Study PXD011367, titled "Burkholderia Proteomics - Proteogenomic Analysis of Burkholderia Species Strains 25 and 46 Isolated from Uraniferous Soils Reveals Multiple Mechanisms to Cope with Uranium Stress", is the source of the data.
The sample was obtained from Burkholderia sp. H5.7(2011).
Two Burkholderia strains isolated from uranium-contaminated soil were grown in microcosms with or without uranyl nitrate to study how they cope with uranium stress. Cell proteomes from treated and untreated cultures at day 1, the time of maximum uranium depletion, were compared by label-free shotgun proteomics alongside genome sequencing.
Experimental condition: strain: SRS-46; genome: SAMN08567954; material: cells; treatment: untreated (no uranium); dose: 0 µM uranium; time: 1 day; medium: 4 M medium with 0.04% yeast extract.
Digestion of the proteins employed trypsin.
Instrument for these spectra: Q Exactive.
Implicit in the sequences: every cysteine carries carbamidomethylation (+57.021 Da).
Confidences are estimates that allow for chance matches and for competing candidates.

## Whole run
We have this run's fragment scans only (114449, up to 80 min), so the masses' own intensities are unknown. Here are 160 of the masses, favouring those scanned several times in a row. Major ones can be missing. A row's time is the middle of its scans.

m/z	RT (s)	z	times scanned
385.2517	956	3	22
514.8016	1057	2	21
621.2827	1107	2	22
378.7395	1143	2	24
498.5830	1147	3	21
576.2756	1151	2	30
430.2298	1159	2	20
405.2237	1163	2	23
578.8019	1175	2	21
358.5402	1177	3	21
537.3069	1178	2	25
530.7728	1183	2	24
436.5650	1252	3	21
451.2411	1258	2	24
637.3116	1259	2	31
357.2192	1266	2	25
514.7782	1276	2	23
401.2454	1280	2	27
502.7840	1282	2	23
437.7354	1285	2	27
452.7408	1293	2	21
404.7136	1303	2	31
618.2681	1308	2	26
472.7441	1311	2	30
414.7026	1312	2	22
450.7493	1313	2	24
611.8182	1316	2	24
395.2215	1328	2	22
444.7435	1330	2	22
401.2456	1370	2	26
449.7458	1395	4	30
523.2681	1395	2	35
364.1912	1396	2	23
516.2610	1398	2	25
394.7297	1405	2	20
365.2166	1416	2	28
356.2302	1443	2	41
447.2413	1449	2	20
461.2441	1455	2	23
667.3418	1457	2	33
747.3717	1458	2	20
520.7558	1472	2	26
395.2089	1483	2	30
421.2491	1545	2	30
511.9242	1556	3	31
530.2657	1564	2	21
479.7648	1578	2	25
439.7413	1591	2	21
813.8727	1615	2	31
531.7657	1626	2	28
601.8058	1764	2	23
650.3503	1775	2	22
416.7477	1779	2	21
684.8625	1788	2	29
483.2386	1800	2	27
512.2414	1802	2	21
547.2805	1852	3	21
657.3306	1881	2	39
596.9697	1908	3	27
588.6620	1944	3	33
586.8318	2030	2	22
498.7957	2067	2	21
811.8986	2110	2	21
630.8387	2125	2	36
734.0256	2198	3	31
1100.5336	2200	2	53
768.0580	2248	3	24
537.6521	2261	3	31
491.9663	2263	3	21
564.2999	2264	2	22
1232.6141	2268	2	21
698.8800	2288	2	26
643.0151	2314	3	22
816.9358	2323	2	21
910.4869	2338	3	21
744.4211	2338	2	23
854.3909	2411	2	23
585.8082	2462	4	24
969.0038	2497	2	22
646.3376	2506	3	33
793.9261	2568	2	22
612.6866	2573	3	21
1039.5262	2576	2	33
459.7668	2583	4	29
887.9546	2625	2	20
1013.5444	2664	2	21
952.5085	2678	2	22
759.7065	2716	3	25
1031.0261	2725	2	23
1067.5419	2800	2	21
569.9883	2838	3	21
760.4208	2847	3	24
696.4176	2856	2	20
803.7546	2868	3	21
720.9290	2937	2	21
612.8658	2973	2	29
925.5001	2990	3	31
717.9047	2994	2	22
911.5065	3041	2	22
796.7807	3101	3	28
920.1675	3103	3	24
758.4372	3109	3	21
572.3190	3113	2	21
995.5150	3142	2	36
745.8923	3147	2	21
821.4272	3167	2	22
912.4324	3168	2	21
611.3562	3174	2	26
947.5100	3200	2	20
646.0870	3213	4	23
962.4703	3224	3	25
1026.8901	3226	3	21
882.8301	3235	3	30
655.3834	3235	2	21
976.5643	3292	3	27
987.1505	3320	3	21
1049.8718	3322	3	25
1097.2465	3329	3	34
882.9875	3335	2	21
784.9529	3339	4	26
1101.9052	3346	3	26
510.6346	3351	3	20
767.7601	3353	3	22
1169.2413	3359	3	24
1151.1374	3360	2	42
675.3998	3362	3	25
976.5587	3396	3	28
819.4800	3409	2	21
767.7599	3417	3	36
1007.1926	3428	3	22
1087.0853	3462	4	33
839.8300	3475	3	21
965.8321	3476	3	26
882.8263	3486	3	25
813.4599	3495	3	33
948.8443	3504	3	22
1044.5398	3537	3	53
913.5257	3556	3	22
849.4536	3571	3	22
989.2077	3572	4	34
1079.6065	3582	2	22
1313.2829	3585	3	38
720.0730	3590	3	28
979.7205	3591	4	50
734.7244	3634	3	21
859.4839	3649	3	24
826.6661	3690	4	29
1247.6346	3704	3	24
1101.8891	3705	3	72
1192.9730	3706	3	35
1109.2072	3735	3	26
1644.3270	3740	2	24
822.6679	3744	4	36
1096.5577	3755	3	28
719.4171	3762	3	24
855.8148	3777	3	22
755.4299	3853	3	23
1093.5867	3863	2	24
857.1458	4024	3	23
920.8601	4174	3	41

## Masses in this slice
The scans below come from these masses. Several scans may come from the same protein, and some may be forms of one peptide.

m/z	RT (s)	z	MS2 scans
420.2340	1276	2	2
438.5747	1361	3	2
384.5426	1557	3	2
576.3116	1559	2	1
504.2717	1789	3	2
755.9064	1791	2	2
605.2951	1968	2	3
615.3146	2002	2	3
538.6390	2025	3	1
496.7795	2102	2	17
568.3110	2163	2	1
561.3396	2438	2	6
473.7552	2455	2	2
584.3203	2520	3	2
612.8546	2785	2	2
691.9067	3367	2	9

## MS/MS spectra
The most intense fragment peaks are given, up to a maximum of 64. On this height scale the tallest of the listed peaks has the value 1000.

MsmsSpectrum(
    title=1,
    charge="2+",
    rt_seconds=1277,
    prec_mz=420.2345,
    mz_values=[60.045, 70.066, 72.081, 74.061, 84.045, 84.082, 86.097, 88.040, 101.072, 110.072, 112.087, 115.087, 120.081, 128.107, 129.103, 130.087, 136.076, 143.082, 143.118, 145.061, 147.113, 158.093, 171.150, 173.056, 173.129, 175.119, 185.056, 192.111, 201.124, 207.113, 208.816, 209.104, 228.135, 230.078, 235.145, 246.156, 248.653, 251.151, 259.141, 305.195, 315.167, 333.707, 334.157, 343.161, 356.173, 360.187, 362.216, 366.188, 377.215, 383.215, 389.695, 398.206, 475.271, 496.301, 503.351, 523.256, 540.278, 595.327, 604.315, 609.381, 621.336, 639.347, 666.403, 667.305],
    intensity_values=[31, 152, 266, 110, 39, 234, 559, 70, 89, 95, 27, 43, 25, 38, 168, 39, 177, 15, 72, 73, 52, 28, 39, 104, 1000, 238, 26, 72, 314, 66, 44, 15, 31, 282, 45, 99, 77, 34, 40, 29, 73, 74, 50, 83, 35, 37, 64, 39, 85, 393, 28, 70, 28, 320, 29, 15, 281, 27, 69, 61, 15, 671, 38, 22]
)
Call: DGGLIHAR selected as M+1
Confidence: 0.90
Close rivals: TVVYTTR, 0.05
From: Acetylglutamate kinase (argB, A0A117XB94, Burkholderia ubonensis)
Fragment matches (first sequence): 86.097 -> L/I immonium | 88.040 -> a1 | 110.072 -> H immonium | 112.087 -> R-NH3 immonium | 145.061 -> a2 | 158.093 -> y1-NH3 | 173.056 -> b2 | 175.119 -> y1 | 228.135 -> int. GGL | 230.078 -> b3 | 246.156 -> y2 | 248.653 -> y4++ | 305.195 -> y5++ | 315.167 -> a4 | 333.707 -> y6++ | 343.161 -> b4 | 362.216 -> y7++ | 366.188 -> y3-NH3 | 383.215 -> y3 | 496.301 -> y4 | 609.381 -> y5 | 666.403 -> y6

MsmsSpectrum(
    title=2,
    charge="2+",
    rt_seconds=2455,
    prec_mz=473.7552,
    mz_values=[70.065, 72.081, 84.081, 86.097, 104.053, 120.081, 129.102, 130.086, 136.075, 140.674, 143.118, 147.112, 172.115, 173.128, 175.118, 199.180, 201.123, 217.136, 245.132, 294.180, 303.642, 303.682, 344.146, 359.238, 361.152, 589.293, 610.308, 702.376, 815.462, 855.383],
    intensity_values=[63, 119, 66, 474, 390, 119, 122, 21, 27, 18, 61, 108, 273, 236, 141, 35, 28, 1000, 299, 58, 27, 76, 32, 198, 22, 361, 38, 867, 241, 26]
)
Call: MLLDDLAR
Confidence: 0.99
From: Methylglyoxal synthase (mgsA, A0AA88Z519, Burkholderia cepacia)
Fragment matches: 86.097 -> L/I immonium | 104.053 -> M immonium | 175.118 -> y1 | 217.136 -> a2 | 245.132 -> b2 | 344.146 -> int. LDD | 359.238 -> y3 | 589.293 -> y5 | 702.376 -> y6 | 815.462 -> y7

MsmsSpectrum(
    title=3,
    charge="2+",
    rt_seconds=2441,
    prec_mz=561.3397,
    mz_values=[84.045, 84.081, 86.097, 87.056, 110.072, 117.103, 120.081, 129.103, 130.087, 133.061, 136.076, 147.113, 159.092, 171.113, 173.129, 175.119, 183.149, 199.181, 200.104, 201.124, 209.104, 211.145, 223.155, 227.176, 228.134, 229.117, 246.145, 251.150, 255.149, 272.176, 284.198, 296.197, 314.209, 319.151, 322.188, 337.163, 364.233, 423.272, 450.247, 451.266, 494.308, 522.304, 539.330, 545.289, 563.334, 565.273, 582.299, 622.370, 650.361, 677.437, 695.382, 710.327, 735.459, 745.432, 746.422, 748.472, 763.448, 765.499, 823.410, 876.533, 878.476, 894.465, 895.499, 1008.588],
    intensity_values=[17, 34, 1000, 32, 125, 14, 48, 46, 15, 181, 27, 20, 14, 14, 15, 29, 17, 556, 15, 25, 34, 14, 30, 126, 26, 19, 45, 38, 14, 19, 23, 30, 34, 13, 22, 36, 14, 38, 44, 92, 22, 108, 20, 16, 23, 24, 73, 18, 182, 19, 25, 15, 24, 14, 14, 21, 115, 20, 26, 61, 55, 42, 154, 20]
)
Call: IISLLHAQLN
Confidence: 0.65
Close rivals: LISLLHAQLN, 0.30
From: Lipoprotein (VL15_22955, A0A0J5WTR5, Burkholderia cepacia)
Fragment matches (first sequence): 84.045 -> Q-NH3 immonium | 86.097 -> L/I immonium | 87.056 -> N immonium | 110.072 -> H immonium | 133.061 -> y1 | 173.129 -> int. IS-CO | 199.181 -> a2 | 200.104 -> int. AQ | 201.124 -> int. IS | 209.104 -> int. HA | 223.155 -> int. LH-CO | 227.176 -> b2 | 228.134 -> y2-H2O | 229.117 -> y2-NH3 | 246.145 -> y2 | 251.150 -> int. LH | 296.197 -> b3-H2O | 314.209 -> b3 | 322.188 -> int. LHA | 337.163 -> int. HAQ | 364.233 -> int. LLH | 450.247 -> int. LHAQ | 451.266 -> int. SLLH | 565.273 -> y5-NH3 | 582.299 -> y5 | 677.437 -> b6 | 695.382 -> y6 | 748.472 -> b7 | 876.533 -> b8 | 878.476 -> y8-NH3 | 895.499 -> y8 | 1008.588 -> y9

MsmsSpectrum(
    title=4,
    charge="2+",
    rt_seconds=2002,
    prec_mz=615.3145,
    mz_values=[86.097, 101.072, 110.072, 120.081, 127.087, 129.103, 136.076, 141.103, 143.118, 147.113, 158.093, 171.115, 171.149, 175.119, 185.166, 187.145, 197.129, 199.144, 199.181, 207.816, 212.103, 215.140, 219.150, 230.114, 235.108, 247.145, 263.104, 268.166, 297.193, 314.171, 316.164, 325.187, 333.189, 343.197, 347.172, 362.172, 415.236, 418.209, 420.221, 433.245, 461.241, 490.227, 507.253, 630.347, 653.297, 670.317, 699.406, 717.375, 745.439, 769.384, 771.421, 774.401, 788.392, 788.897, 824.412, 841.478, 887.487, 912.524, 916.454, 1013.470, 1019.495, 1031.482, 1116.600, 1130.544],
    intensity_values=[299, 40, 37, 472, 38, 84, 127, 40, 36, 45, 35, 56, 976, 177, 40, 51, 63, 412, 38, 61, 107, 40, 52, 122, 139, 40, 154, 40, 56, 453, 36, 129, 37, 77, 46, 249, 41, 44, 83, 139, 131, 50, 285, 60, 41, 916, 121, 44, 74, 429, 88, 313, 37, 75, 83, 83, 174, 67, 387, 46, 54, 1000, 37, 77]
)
Call: VVDFVYSSGTR
Confidence: 0.99
From: a variant or close relative of Lipoprotein (VL15_22955, A0A0J5WTR5, Burkholderia cepacia)
Fragment matches: 120.081 -> F immonium | 136.076 -> Y immonium | 158.093 -> y1-NH3 | 171.149 -> a2 | 175.119 -> y1 | 199.144 -> b2 | 219.150 -> int. FV-CO | 235.108 -> int. DF-CO | 247.145 -> int. FV | 263.104 -> int. DF | 314.171 -> b3 | 316.164 -> y3-NH3 | 333.189 -> y3 | 362.172 -> int. VDF | 420.221 -> y4 | 433.245 -> a4 | 461.241 -> b4 | 490.227 -> y5-NH3 | 507.253 -> y5 | 670.317 -> y6 | 769.384 -> y7 | 916.454 -> y8 | 1013.470 -> y9-H2O | 1031.482 -> y9 | 1130.544 -> y10

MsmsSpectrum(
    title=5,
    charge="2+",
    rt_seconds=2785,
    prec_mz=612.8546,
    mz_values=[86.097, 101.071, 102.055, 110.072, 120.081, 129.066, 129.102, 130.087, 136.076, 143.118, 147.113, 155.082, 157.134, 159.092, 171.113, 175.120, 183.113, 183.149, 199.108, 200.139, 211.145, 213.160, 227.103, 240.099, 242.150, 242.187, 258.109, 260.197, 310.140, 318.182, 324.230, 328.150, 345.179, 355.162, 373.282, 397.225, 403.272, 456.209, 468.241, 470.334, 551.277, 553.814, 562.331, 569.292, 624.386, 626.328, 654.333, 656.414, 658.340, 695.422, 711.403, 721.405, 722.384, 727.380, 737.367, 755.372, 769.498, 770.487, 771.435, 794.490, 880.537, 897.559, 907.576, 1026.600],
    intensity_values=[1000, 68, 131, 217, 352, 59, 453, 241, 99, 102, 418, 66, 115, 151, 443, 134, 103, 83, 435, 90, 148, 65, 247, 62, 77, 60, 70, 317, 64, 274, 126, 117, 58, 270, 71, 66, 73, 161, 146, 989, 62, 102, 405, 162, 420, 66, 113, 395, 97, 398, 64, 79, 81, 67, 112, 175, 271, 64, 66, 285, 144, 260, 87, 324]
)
Call: TPEQLWPLLK
Confidence: 0.65
Close rivals: TPEQLWPILK, 0.30
From: Lipoprotein (VL15_22955, A0A0J5WTR5, Burkholderia cepacia)
Fragment matches (first sequence): 86.097 -> L/I immonium | 101.071 -> Q immonium | 102.055 -> E immonium | 129.102 -> y1-H2O | 130.087 -> y1-NH3 | 147.113 -> y1 | 159.092 -> W immonium | 171.113 -> a2 | 183.149 -> int. PL-CO | 199.108 -> b2 | 211.145 -> int. PL | 227.103 -> int. PE | 240.099 -> int. EQ-H2O | 242.150 -> int. QL | 242.187 -> y2-H2O | 258.109 -> int. EQ | 260.197 -> y2 | 310.140 -> b3-H2O | 324.230 -> int. PLL | 328.150 -> b3 | 355.162 -> int. PEQ | 373.282 -> y3 | 397.225 -> int. LWP | 456.209 -> b4 | 470.334 -> y4 | 553.814 -> y9-NH3++ | 562.331 -> y9++ | 569.292 -> b5 | 656.414 -> y5 | 727.380 -> a6 | 737.367 -> b6-H2O | 755.372 -> b6 | 769.498 -> y6 | 880.537 -> y7-NH3 | 897.559 -> y7 | 1026.600 -> y8

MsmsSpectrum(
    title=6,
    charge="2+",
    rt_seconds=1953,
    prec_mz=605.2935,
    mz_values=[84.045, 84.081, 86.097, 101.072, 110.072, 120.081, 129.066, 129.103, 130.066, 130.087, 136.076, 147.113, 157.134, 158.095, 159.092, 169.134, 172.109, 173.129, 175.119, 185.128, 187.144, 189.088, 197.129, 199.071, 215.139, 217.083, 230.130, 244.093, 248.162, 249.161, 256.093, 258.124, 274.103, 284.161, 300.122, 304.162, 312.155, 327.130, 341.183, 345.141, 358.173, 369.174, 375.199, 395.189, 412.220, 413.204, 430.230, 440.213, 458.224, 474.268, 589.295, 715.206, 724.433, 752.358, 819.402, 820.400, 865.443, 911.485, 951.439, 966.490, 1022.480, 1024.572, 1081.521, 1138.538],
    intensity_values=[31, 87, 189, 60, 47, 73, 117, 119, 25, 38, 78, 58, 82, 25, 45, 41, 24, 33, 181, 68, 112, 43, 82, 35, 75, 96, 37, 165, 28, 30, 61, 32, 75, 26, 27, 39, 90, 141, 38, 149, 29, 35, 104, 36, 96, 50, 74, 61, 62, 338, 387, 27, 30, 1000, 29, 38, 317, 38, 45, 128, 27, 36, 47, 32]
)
Call: AGDTLYDVAER
Confidence: 0.99
From: Peptidase M23 (WJ33_03970, A0A103R4W7, Burkholderia ubonensis)
Fragment matches: 84.045 -> E-H2O immonium | 86.097 -> L/I immonium | 101.072 -> a2 | 129.066 -> b2 | 136.076 -> Y immonium | 158.095 -> y1-NH3 | 175.119 -> y1 | 187.144 -> int. TL-CO | 189.088 -> int. DT-CO | 197.129 -> int. TL-H2O | 199.071 -> int. DT-H2O | 215.139 -> int. TL | 217.083 -> int. DT | 244.093 -> b3 | 256.093 -> int. GDT-H2O | 274.103 -> int. GDT | 304.162 -> y2 | 327.130 -> b4-H2O | 345.141 -> b4 | 358.173 -> y3-NH3 | 375.199 -> y3 | 430.230 -> a5 | 440.213 -> b5-H2O | 458.224 -> b5 | 474.268 -> y4 | 589.295 -> y5 | 752.358 -> y6 | 865.443 -> y7 | 966.490 -> y8 | 1081.521 -> y9 | 1138.538 -> y10

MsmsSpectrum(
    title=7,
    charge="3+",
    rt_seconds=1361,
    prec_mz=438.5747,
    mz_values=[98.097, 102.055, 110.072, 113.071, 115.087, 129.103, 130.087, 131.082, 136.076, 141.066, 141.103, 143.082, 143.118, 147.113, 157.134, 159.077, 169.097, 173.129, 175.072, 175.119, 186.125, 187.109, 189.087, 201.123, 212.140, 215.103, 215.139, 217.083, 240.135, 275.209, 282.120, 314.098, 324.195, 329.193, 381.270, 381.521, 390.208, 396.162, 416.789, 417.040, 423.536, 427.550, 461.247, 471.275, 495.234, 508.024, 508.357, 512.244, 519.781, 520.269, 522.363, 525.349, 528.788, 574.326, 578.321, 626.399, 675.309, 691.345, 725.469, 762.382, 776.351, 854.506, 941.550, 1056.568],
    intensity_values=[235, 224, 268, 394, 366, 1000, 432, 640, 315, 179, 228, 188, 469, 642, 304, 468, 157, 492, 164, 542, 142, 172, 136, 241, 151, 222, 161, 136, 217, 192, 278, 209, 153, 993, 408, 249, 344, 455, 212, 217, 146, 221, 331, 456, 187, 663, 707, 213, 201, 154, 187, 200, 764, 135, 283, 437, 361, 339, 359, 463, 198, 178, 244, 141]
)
Call: GTVDSEVTHLKK
Confidence: 0.99
From: Peptidase M23 (WJ33_03970, A0A103R4W7, Burkholderia ubonensis)
Fragment matches: 102.055 -> E immonium | 110.072 -> H immonium | 129.103 -> y1-H2O | 130.087 -> y1-NH3 | 131.082 -> a2 | 141.066 -> b2-H2O | 147.113 -> y1 | 159.077 -> b2 | 240.135 -> b3-H2O | 275.209 -> y2 | 471.275 -> y8++ | 519.781 -> y9-H2O++ | 520.269 -> y9-NH3++ | 525.349 -> y4 | 528.788 -> y9++ | 578.321 -> y10++ | 626.399 -> y5 | 725.469 -> y6 | 854.506 -> y7 | 941.550 -> y8 | 1056.568 -> y9

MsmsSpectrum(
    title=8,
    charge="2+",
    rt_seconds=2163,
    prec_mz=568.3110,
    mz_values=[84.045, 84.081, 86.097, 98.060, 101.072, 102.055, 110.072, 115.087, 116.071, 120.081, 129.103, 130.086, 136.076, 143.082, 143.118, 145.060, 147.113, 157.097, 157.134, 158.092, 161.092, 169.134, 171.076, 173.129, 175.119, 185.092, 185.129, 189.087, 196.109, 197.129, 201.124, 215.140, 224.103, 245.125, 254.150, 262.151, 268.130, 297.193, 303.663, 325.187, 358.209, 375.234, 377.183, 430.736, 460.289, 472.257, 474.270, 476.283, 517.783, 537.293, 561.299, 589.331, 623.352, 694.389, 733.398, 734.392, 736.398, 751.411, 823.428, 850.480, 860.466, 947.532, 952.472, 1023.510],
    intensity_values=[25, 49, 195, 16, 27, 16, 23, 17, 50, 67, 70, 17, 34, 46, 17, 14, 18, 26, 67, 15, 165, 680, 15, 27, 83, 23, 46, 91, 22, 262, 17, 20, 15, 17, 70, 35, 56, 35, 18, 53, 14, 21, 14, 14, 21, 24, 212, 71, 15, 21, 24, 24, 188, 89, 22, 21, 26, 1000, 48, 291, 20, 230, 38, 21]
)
Call: TSPVGAFTLSR
Confidence: 0.99
From: Peptidase M23 (WJ33_03970, A0A103R4W7, Burkholderia ubonensis)
Fragment matches: 86.097 -> L/I immonium | 120.081 -> F immonium | 129.103 -> int. VG-CO | 157.097 -> int. VG | 158.092 -> y1-NH3 | 161.092 -> a2 | 169.134 -> int. PV-CO | 171.076 -> b2-H2O | 173.129 -> int. LS-CO | 175.119 -> y1 | 185.092 -> int. SP | 189.087 -> b2 | 197.129 -> int. PV | 201.124 -> int. LS | 215.140 -> int. TL | 245.125 -> y2-NH3 | 254.150 -> int. PVG | 262.151 -> y2 | 268.130 -> b3-H2O | 303.663 -> y5-NH3++ | 325.187 -> int. PVGA | 358.209 -> y3-NH3 | 375.234 -> y3 | 377.183 -> int. GAFT | 472.257 -> int. PVGAF | 474.270 -> y9++ | 476.283 -> y4 | 517.783 -> y10++ | 623.352 -> y5 | 694.389 -> y6 | 733.398 -> y7-H2O | 751.411 -> y7 | 850.480 -> y8 | 947.532 -> y9
Probably co-isolated: LAESFETALR, 2+, precursor 568.80. Ions: 185.129 -> b2 | 460.289 -> y4 | 589.331 -> y5 | 736.398 -> y6 | 823.428 -> y7 | 952.472 -> y8 | 1023.510 -> y9

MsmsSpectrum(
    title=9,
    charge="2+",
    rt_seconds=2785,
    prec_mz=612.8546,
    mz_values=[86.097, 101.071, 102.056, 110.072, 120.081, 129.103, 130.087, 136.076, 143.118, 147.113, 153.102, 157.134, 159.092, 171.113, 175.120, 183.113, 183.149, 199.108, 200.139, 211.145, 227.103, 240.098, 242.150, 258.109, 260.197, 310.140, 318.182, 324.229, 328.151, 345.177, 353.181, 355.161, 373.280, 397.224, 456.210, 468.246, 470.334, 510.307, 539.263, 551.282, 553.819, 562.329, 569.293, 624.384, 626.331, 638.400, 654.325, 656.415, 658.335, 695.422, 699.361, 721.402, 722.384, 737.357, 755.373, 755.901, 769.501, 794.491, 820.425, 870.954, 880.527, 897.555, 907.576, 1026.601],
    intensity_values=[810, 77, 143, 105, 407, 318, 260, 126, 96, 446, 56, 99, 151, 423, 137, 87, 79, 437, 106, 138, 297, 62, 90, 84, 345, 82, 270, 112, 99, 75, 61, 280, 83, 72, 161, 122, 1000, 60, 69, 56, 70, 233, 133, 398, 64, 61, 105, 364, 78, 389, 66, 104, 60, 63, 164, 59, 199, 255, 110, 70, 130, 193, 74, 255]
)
Call: TPEQLWPLLK
Confidence: 0.65
Close rivals: TPEQLWPILK, 0.30
From: Lipoprotein (VL15_22955, A0A0J5WTR5, Burkholderia cepacia)
Fragment matches (first sequence): 86.097 -> L/I immonium | 101.071 -> Q immonium | 102.056 -> E immonium | 129.103 -> y1-H2O | 130.087 -> y1-NH3 | 147.113 -> y1 | 159.092 -> W immonium | 171.113 -> a2 | 183.149 -> int. PL-CO | 199.108 -> b2 | 211.145 -> int. PL | 227.103 -> int. PE | 240.098 -> int. EQ-H2O | 242.150 -> int. QL | 258.109 -> int. EQ | 260.197 -> y2 | 310.140 -> b3-H2O | 324.229 -> int. PLL | 328.151 -> b3 | 355.161 -> int. PEQ | 373.280 -> y3 | 397.224 -> int. LWP | 456.210 -> b4 | 468.246 -> int. PEQL | 470.334 -> y4 | 510.307 -> int. LWPL | 551.282 -> b5-H2O | 553.819 -> y9-NH3++ | 562.329 -> y9++ | 569.293 -> b5 | 654.325 -> int. PEQLW | 656.415 -> y5 | 737.357 -> b6-H2O | 755.373 -> b6 | 769.501 -> y6 | 880.527 -> y7-NH3 | 897.555 -> y7 | 1026.601 -> y8

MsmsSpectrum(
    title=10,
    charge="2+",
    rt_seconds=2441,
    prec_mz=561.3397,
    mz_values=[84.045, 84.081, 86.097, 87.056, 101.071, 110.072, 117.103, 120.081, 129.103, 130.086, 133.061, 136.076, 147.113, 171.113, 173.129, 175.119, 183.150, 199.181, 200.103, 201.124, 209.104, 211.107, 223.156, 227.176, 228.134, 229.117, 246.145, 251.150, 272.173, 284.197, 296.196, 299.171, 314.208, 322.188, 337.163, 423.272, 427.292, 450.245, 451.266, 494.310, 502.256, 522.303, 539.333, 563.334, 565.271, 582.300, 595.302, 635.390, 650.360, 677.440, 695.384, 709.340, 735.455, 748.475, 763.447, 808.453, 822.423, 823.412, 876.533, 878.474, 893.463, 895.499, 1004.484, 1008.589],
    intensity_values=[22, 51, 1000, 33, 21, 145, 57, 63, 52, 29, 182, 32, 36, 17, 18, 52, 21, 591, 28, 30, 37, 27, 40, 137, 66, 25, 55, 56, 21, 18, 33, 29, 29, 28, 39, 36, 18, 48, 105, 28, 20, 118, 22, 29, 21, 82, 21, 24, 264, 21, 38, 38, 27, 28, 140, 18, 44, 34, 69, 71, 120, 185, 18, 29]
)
Call: IISLLHAQLN
Confidence: 0.65
Close rivals: LISLLHAQLN, 0.30
From: Lipoprotein (VL15_22955, A0A0J5WTR5, Burkholderia cepacia)
Fragment matches (first sequence): 84.045 -> Q-NH3 immonium | 86.097 -> L/I immonium | 87.056 -> N immonium | 101.071 -> Q immonium | 110.072 -> H immonium | 133.061 -> y1 | 173.129 -> int. IS-CO | 199.181 -> a2 | 200.103 -> int. AQ | 201.124 -> int. IS | 209.104 -> int. HA | 223.156 -> int. LH-CO | 227.176 -> b2 | 228.134 -> y2-H2O | 229.117 -> y2-NH3 | 246.145 -> y2 | 251.150 -> int. LH | 296.196 -> b3-H2O | 314.208 -> b3 | 322.188 -> int. LHA | 337.163 -> int. HAQ | 427.292 -> b4 | 450.245 -> int. LHAQ | 451.266 -> int. SLLH | 565.271 -> y5-NH3 | 582.300 -> y5 | 677.440 -> b6 | 695.384 -> y6 | 748.475 -> b7 | 876.533 -> b8 | 878.474 -> y8-NH3 | 895.499 -> y8 | 1008.589 -> y9

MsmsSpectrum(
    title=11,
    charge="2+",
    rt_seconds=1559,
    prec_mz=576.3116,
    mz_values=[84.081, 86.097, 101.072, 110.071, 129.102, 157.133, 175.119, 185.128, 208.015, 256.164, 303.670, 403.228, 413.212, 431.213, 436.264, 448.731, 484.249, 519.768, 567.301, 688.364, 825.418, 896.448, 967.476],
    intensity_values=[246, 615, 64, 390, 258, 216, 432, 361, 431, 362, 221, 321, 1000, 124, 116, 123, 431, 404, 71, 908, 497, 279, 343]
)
Call: IAAAHGLDVER
Confidence: 0.99
From: Methylglyoxal synthase (mgsA, A0AA88Z519, Burkholderia cepacia)
Fragment matches: 86.097 -> L/I immonium | 110.071 -> H immonium | 157.133 -> a2 | 175.119 -> y1 | 185.128 -> b2 | 256.164 -> b3 | 403.228 -> y3 | 413.212 -> y7++ | 448.731 -> y8++ | 484.249 -> y9++ | 519.768 -> y10++ | 567.301 -> p-H2O++ | 688.364 -> y6 | 825.418 -> y7 | 896.448 -> y8

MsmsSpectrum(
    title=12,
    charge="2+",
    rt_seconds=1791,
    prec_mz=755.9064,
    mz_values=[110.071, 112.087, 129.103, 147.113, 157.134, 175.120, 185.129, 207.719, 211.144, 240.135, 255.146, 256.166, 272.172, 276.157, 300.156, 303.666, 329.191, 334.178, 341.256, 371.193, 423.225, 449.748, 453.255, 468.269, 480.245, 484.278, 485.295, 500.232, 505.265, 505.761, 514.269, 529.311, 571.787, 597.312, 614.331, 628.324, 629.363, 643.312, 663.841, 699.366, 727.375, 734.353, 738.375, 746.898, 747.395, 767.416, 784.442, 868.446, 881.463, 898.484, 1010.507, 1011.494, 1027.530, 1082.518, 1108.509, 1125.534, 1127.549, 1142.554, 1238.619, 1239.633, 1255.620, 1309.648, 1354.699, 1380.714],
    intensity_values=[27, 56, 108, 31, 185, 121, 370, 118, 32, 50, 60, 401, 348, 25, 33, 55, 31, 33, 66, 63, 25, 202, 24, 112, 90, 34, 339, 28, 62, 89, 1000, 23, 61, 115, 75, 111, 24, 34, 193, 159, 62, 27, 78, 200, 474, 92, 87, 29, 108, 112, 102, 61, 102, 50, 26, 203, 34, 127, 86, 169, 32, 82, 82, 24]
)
Call: IAAIDENGLEGRPR
Confidence: 0.99
From: Peptidase M23 (WJ33_03970, A0A103R4W7, Burkholderia ubonensis)
Fragment matches: 112.087 -> R-NH3 immonium | 157.134 -> a2 | 175.120 -> y1 | 185.129 -> b2 | 255.146 -> y2-NH3 | 256.166 -> b3 | 272.172 -> y2 | 300.156 -> int. AID | 371.193 -> int. AAID | 449.748 -> y8++ | 468.269 -> y4-NH3 | 484.278 -> b5 | 485.295 -> y4 | 505.265 -> y9-H2O++ | 505.761 -> y9-NH3++ | 514.269 -> y9++ | 571.787 -> y10++ | 597.312 -> y5-NH3 | 614.331 -> y5 | 628.324 -> y11++ | 663.841 -> y12++ | 699.366 -> y13++ | 746.898 -> p-H2O++ | 747.395 -> p-NH3++ | 767.416 -> y7-NH3 | 784.442 -> y7 | 881.463 -> y8-NH3 | 898.484 -> y8 | 1010.507 -> y9-NH3 | 1027.530 -> y9 | 1125.534 -> y10-NH3 | 1142.554 -> y10 | 1238.619 -> y11-NH3 | 1239.633 -> b12 | 1309.648 -> y12-NH3

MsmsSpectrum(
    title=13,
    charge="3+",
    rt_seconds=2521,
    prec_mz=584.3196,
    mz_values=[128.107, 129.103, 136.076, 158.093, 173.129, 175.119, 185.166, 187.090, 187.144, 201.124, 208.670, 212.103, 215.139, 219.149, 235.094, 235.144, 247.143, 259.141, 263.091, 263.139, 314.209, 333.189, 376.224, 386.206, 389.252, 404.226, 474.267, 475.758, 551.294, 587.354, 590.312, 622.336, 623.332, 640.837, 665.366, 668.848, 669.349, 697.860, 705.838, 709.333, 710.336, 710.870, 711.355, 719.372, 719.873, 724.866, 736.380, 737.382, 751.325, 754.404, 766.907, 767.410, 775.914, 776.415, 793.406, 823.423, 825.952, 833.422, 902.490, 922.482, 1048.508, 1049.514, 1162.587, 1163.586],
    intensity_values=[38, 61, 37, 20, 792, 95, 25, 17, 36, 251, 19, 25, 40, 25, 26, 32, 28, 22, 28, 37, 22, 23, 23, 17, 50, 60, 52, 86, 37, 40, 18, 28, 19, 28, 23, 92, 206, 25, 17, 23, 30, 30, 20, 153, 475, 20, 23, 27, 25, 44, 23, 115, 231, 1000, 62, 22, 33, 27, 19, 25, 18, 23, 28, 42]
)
Call: TVLTGTLDREFELTR
Confidence: 0.99
From: Peptidase M23 (WJ33_03970, A0A103R4W7, Burkholderia ubonensis)
Fragment matches: 158.093 -> y1-NH3 | 173.129 -> a2 | 175.119 -> y1 | 187.144 -> int. LT-CO | 201.124 -> b2 | 215.139 -> int. LT | 259.141 -> y2-NH3 | 314.209 -> b3 | 333.189 -> y5++ | 389.252 -> y3 | 475.758 -> y7++ | 665.366 -> y5 | 668.848 -> y11++ | 719.372 -> y12++ | 766.907 -> y13-H2O++ | 775.914 -> y13++ | 1048.508 -> y8-NH3 | 1049.514 -> y8-NH3 iso1

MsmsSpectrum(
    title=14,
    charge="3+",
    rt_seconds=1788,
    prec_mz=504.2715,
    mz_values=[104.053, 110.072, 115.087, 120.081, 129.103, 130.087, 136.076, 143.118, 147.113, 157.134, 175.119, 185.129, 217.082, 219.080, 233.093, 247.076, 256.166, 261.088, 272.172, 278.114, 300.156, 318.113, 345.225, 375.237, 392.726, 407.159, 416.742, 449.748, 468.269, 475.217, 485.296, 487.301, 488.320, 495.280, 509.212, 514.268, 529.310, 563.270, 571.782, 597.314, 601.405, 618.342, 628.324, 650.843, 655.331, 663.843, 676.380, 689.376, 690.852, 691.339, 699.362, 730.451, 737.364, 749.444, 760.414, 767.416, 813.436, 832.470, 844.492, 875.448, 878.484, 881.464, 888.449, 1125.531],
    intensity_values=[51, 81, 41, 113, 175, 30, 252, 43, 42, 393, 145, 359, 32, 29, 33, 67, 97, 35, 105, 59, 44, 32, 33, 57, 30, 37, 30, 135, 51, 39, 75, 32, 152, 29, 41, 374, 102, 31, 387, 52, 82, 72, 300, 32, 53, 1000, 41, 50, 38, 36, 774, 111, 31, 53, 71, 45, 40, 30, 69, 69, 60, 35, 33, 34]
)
Same neutral mass as scan 12, in a different charge state and at about the same time. The peaks in common include that scan's y2, y4, y8++, y9++, y10++, y11++, y12++ and y13++.
Call: IAAIDENGLEGRPR
Confidence: 0.99
From: Peptidase M23 (WJ33_03970, A0A103R4W7, Burkholderia ubonensis)
Fragment matches: 157.134 -> a2 | 175.119 -> y1 | 185.129 -> b2 | 256.166 -> b3 | 272.172 -> y2 | 300.156 -> int. AID | 392.726 -> y7++ | 449.748 -> y8++ | 468.269 -> y4-NH3 | 485.296 -> y4 | 514.268 -> y9++ | 563.270 -> y10-NH3++ | 571.782 -> y10++ | 597.314 -> y5-NH3 | 628.324 -> y11++ | 655.331 -> y12-NH3++ | 663.843 -> y12++ | 690.852 -> y13-NH3++ | 699.362 -> y13++ | 767.416 -> y7-NH3 | 881.464 -> y8-NH3 | 1125.531 -> y10-NH3
Probably co-isolated: YNEIIVTR, 2+, precursor 504.28. Ions: 278.114 -> b2 | 375.237 -> y3 | 407.159 -> b3 | 488.320 -> y4 | 601.405 -> y5 | 730.451 -> y6 | 844.492 -> y7

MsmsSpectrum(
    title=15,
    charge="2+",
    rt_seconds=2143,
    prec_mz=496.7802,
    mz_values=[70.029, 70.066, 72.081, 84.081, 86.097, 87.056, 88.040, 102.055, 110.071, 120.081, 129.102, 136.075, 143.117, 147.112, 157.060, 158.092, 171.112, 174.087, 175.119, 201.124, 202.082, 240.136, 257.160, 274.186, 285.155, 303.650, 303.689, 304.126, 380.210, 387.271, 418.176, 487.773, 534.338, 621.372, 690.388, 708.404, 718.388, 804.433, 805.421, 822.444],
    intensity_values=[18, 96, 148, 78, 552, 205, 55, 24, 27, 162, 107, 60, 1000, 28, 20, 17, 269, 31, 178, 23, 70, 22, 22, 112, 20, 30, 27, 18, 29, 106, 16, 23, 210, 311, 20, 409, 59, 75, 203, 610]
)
Call: unidentified

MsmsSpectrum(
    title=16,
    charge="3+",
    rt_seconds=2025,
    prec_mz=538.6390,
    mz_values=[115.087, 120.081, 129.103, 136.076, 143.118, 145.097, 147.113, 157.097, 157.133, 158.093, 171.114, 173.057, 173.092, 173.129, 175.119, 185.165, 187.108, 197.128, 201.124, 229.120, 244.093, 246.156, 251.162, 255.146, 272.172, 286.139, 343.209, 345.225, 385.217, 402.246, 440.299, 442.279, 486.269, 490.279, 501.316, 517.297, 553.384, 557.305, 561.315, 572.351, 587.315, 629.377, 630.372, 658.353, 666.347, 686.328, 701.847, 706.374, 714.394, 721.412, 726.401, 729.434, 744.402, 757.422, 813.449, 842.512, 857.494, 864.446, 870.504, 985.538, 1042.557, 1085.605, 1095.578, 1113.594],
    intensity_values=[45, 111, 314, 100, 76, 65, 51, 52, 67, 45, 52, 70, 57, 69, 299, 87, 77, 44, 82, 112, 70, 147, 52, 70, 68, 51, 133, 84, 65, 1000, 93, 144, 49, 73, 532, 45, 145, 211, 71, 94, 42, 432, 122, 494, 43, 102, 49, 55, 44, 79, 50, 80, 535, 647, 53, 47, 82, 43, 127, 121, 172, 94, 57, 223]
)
Call: ATTRVEVLDGAVGVAR
Confidence: 0.99
From: Peptidase M23 (WJ33_03970, A0A103R4W7, Burkholderia ubonensis)
Fragment matches: 129.103 -> int. VG-CO | 143.118 -> int. AV-CO | 145.097 -> a2 | 157.097 -> int. VG | 158.093 -> y1-NH3 | 171.114 -> int. AV | 173.057 -> int. DG | 173.092 -> b2 | 175.119 -> y1 | 201.124 -> int. VE-CO | 229.120 -> int. VE | 244.093 -> int. DGA | 246.156 -> y2 | 251.162 -> y5++ | 286.139 -> int. LDG | 345.225 -> y3 | 385.217 -> y4-NH3 | 402.246 -> y4 | 486.269 -> int. TRVE | 501.316 -> y5 | 557.305 -> b11++ | 572.351 -> y6 | 629.377 -> y7 | 658.353 -> b6 | 721.412 -> y14++ | 744.402 -> y8 | 757.422 -> b7 | 842.512 -> a8 | 857.494 -> y9 | 870.504 -> b8 | 985.538 -> b9 | 1042.557 -> b10 | 1085.605 -> y11 | 1095.578 -> b11-H2O | 1113.594 -> b11

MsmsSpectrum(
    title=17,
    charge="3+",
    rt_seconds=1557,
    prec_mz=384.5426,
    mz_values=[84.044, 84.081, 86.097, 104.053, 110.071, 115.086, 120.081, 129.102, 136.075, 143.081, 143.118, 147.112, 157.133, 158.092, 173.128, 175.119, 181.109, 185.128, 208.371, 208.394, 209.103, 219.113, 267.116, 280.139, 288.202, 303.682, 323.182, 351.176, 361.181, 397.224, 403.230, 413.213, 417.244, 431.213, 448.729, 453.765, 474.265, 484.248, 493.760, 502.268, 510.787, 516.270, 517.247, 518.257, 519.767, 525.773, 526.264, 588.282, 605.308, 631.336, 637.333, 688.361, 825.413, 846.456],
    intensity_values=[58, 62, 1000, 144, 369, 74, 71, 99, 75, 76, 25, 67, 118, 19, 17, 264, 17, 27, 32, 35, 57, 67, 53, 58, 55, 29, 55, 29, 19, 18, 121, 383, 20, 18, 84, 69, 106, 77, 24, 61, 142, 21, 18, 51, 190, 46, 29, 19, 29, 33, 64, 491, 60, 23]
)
Same neutral mass as scan 11, at another charge and at about the same time. The peaks in common include that scan's y1, y3, y6, y7, y7++, y8++, y9++ and y10++.
Call: IAAAHGLDVER
Confidence: 0.99
From: Methylglyoxal synthase (mgsA, A0AA88Z519, Burkholderia cepacia)
Fragment matches: 84.044 -> E-H2O immonium | 86.097 -> L/I immonium | 110.071 -> H immonium | 115.086 -> int. AA-CO | 143.081 -> int. AA | 157.133 -> a2 | 158.092 -> y1-NH3 | 175.119 -> y1 | 181.109 -> int. AH-CO | 185.128 -> b2 | 209.103 -> int. AH | 280.139 -> int. AAH | 351.176 -> int. AAAH | 403.230 -> y3 | 413.213 -> y7++ | 448.729 -> y8++ | 484.248 -> y9++ | 518.257 -> y4 | 519.767 -> y10++ | 631.336 -> y5 | 688.361 -> y6 | 825.413 -> y7

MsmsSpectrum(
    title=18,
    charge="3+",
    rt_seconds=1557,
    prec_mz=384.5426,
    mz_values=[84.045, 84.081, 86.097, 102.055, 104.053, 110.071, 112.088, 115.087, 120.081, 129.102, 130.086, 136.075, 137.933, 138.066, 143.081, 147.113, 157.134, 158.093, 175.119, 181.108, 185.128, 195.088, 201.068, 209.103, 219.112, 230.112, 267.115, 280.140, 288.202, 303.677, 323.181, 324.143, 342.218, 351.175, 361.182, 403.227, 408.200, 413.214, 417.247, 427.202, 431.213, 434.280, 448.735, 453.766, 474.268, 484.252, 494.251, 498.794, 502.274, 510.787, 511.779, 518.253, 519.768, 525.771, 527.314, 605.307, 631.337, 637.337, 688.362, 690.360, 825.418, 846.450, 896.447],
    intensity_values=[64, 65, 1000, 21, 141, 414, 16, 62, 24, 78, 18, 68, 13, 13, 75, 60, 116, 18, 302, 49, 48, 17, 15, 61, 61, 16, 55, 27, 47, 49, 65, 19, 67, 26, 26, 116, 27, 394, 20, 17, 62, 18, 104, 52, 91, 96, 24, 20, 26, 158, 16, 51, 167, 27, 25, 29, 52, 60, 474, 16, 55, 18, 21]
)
The same precursor as scan 17 and at about the same time. Shared peaks include that scan's y4, y5, y6, y7, y7++, y8++, y9++ and y10++.
Call: IAAAHGLDVER
Confidence: 0.99
From: Methylglyoxal synthase (mgsA, A0AA88Z519, Burkholderia cepacia)
Fragment matches: 84.045 -> E-H2O immonium | 86.097 -> L/I immonium | 102.055 -> E immonium | 110.071 -> H immonium | 112.088 -> R-NH3 immonium | 115.087 -> int. AA-CO | 143.081 -> int. AA | 157.134 -> a2 | 158.093 -> y1-NH3 | 175.119 -> y1 | 181.108 -> int. AH-CO | 185.128 -> b2 | 195.088 -> int. HG | 209.103 -> int. AH | 280.140 -> int. AAH | 351.175 -> int. AAAH | 403.227 -> y3 | 413.214 -> y7++ | 448.735 -> y8++ | 484.252 -> y9++ | 518.253 -> y4 | 519.768 -> y10++ | 631.337 -> y5 | 688.362 -> y6 | 825.418 -> y7 | 896.447 -> y8

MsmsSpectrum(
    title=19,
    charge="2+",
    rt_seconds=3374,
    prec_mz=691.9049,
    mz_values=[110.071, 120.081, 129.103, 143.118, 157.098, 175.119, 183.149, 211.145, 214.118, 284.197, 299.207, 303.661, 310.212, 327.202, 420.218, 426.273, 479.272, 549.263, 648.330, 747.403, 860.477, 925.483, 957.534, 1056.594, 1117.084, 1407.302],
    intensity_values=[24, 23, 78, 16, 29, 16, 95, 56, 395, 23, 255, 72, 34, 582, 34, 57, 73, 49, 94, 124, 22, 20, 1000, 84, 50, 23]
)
Call: VGGLVDIDGIVAVR
Confidence: 0.90
From: Virulence protein E (CO711_02425, A0ABM6NQ66, Burkholderia cepacia)
Fragment matches: 129.103 -> a2 | 157.098 -> b2 | 175.119 -> y1 | 214.118 -> b3 | 284.197 -> int. IVA | 299.207 -> a4 | 327.202 -> b4 | 426.273 -> b5 | 479.272 -> y9++ | 957.534 -> y9 | 1056.594 -> y10

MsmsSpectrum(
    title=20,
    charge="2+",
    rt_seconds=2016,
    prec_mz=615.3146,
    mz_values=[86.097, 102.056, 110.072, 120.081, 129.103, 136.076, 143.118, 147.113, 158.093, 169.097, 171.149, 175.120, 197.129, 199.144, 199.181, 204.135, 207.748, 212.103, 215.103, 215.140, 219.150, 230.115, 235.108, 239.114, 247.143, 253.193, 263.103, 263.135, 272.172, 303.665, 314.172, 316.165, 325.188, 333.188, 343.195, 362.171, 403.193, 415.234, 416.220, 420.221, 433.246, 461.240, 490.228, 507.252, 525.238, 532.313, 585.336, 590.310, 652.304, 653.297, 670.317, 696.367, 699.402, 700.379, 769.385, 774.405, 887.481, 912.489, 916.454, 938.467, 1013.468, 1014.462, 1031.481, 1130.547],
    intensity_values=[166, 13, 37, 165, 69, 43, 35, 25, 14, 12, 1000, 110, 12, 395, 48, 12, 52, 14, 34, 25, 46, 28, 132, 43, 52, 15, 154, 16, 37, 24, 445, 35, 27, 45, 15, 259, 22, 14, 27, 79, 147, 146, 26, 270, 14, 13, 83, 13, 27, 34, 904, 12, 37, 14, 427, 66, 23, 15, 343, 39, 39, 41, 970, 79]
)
Same precursor as scan 4 and at about the same time. Shared peaks include scan 4's y3, y4, y5, y6, y7, y8, y9 and y10.
Call: VVDFVYSSGTR
Confidence: 0.99
From: a variant or close relative of Lipoprotein (VL15_22955, A0A0J5WTR5, Burkholderia cepacia)
Fragment matches: 120.081 -> F immonium | 136.076 -> Y immonium | 158.093 -> y1-NH3 | 171.149 -> a2 | 175.120 -> y1 | 199.144 -> b2 | 215.103 -> int. VD | 219.150 -> int. FV-CO | 235.108 -> int. DF-CO | 247.143 -> int. FV | 263.103 -> int. DF | 314.172 -> b3 | 316.165 -> y3-NH3 | 333.188 -> y3 | 362.171 -> int. VDF | 403.193 -> y4-NH3 | 420.221 -> y4 | 433.246 -> a4 | 461.240 -> b4 | 490.228 -> y5-NH3 | 507.252 -> y5 | 525.238 -> int. DFVY | 652.304 -> y6-H2O | 670.317 -> y6 | 769.385 -> y7 | 916.454 -> y8 | 1013.468 -> y9-H2O | 1014.462 -> y9-NH3 | 1031.481 -> y9 | 1130.547 -> y10

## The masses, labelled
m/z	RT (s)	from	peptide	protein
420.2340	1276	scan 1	DGGLIHAR selected as M+1	argB
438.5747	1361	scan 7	GTVDSEVTHLKK	Peptidase M23 (A0A103R4W7)
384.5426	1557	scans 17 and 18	IAAAHGLDVER	mgsA
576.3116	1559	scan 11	IAAAHGLDVER	mgsA
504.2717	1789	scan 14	IAAIDENGLEGRPR	Peptidase M23 (A0A103R4W7)
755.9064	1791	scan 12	IAAIDENGLEGRPR	Peptidase M23 (A0A103R4W7)
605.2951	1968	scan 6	AGDTLYDVAER	Peptidase M23 (A0A103R4W7)
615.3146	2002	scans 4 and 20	VVDFVYSSGTR	a variant or close relative of Lipoprotein (A0A0J5WTR5)
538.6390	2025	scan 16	ATTRVEVLDGAVGVAR	Peptidase M23 (A0A103R4W7)
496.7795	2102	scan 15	unknown	-
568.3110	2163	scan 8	TSPVGAFTLSR	Peptidase M23 (A0A103R4W7)
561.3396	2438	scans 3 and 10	IISLLHAQLN (I or L uncertain)	Lipoprotein (A0A0J5WTR5)
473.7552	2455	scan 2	MLLDDLAR	mgsA
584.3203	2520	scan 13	TVLTGTLDREFELTR	Peptidase M23 (A0A103R4W7)
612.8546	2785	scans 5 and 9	TPEQLWPLLK (I or L uncertain)	Lipoprotein (A0A0J5WTR5)
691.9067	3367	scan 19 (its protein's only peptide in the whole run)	VGGLVDIDGIVAVR	Virulence protein E (A0ABM6NQ66) (rests on one peptide)

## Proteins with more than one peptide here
- Scans 2, 11, 17 and 18: 2 peptides of Methylglyoxal synthase (mgsA, A0AA88Z519, Burkholderia cepacia). These scans cover residues 44-54 and 117-124 of its 130 residues.
- Scans 3, 4, 5, 9, 10 and 20: 3 peptides of Lipoprotein (VL15_22955, A0A0J5WTR5, Burkholderia cepacia) or of its close relatives.
- Scans 6, 7, 8, 12, 13, 14 and 16: 6 peptides of Peptidase M23 (WJ33_03970, A0A103R4W7, Burkholderia ubonensis). These scans cover residues 57-67, 176-202, 233-248, 347-360 and 450-460 of its 460 residues.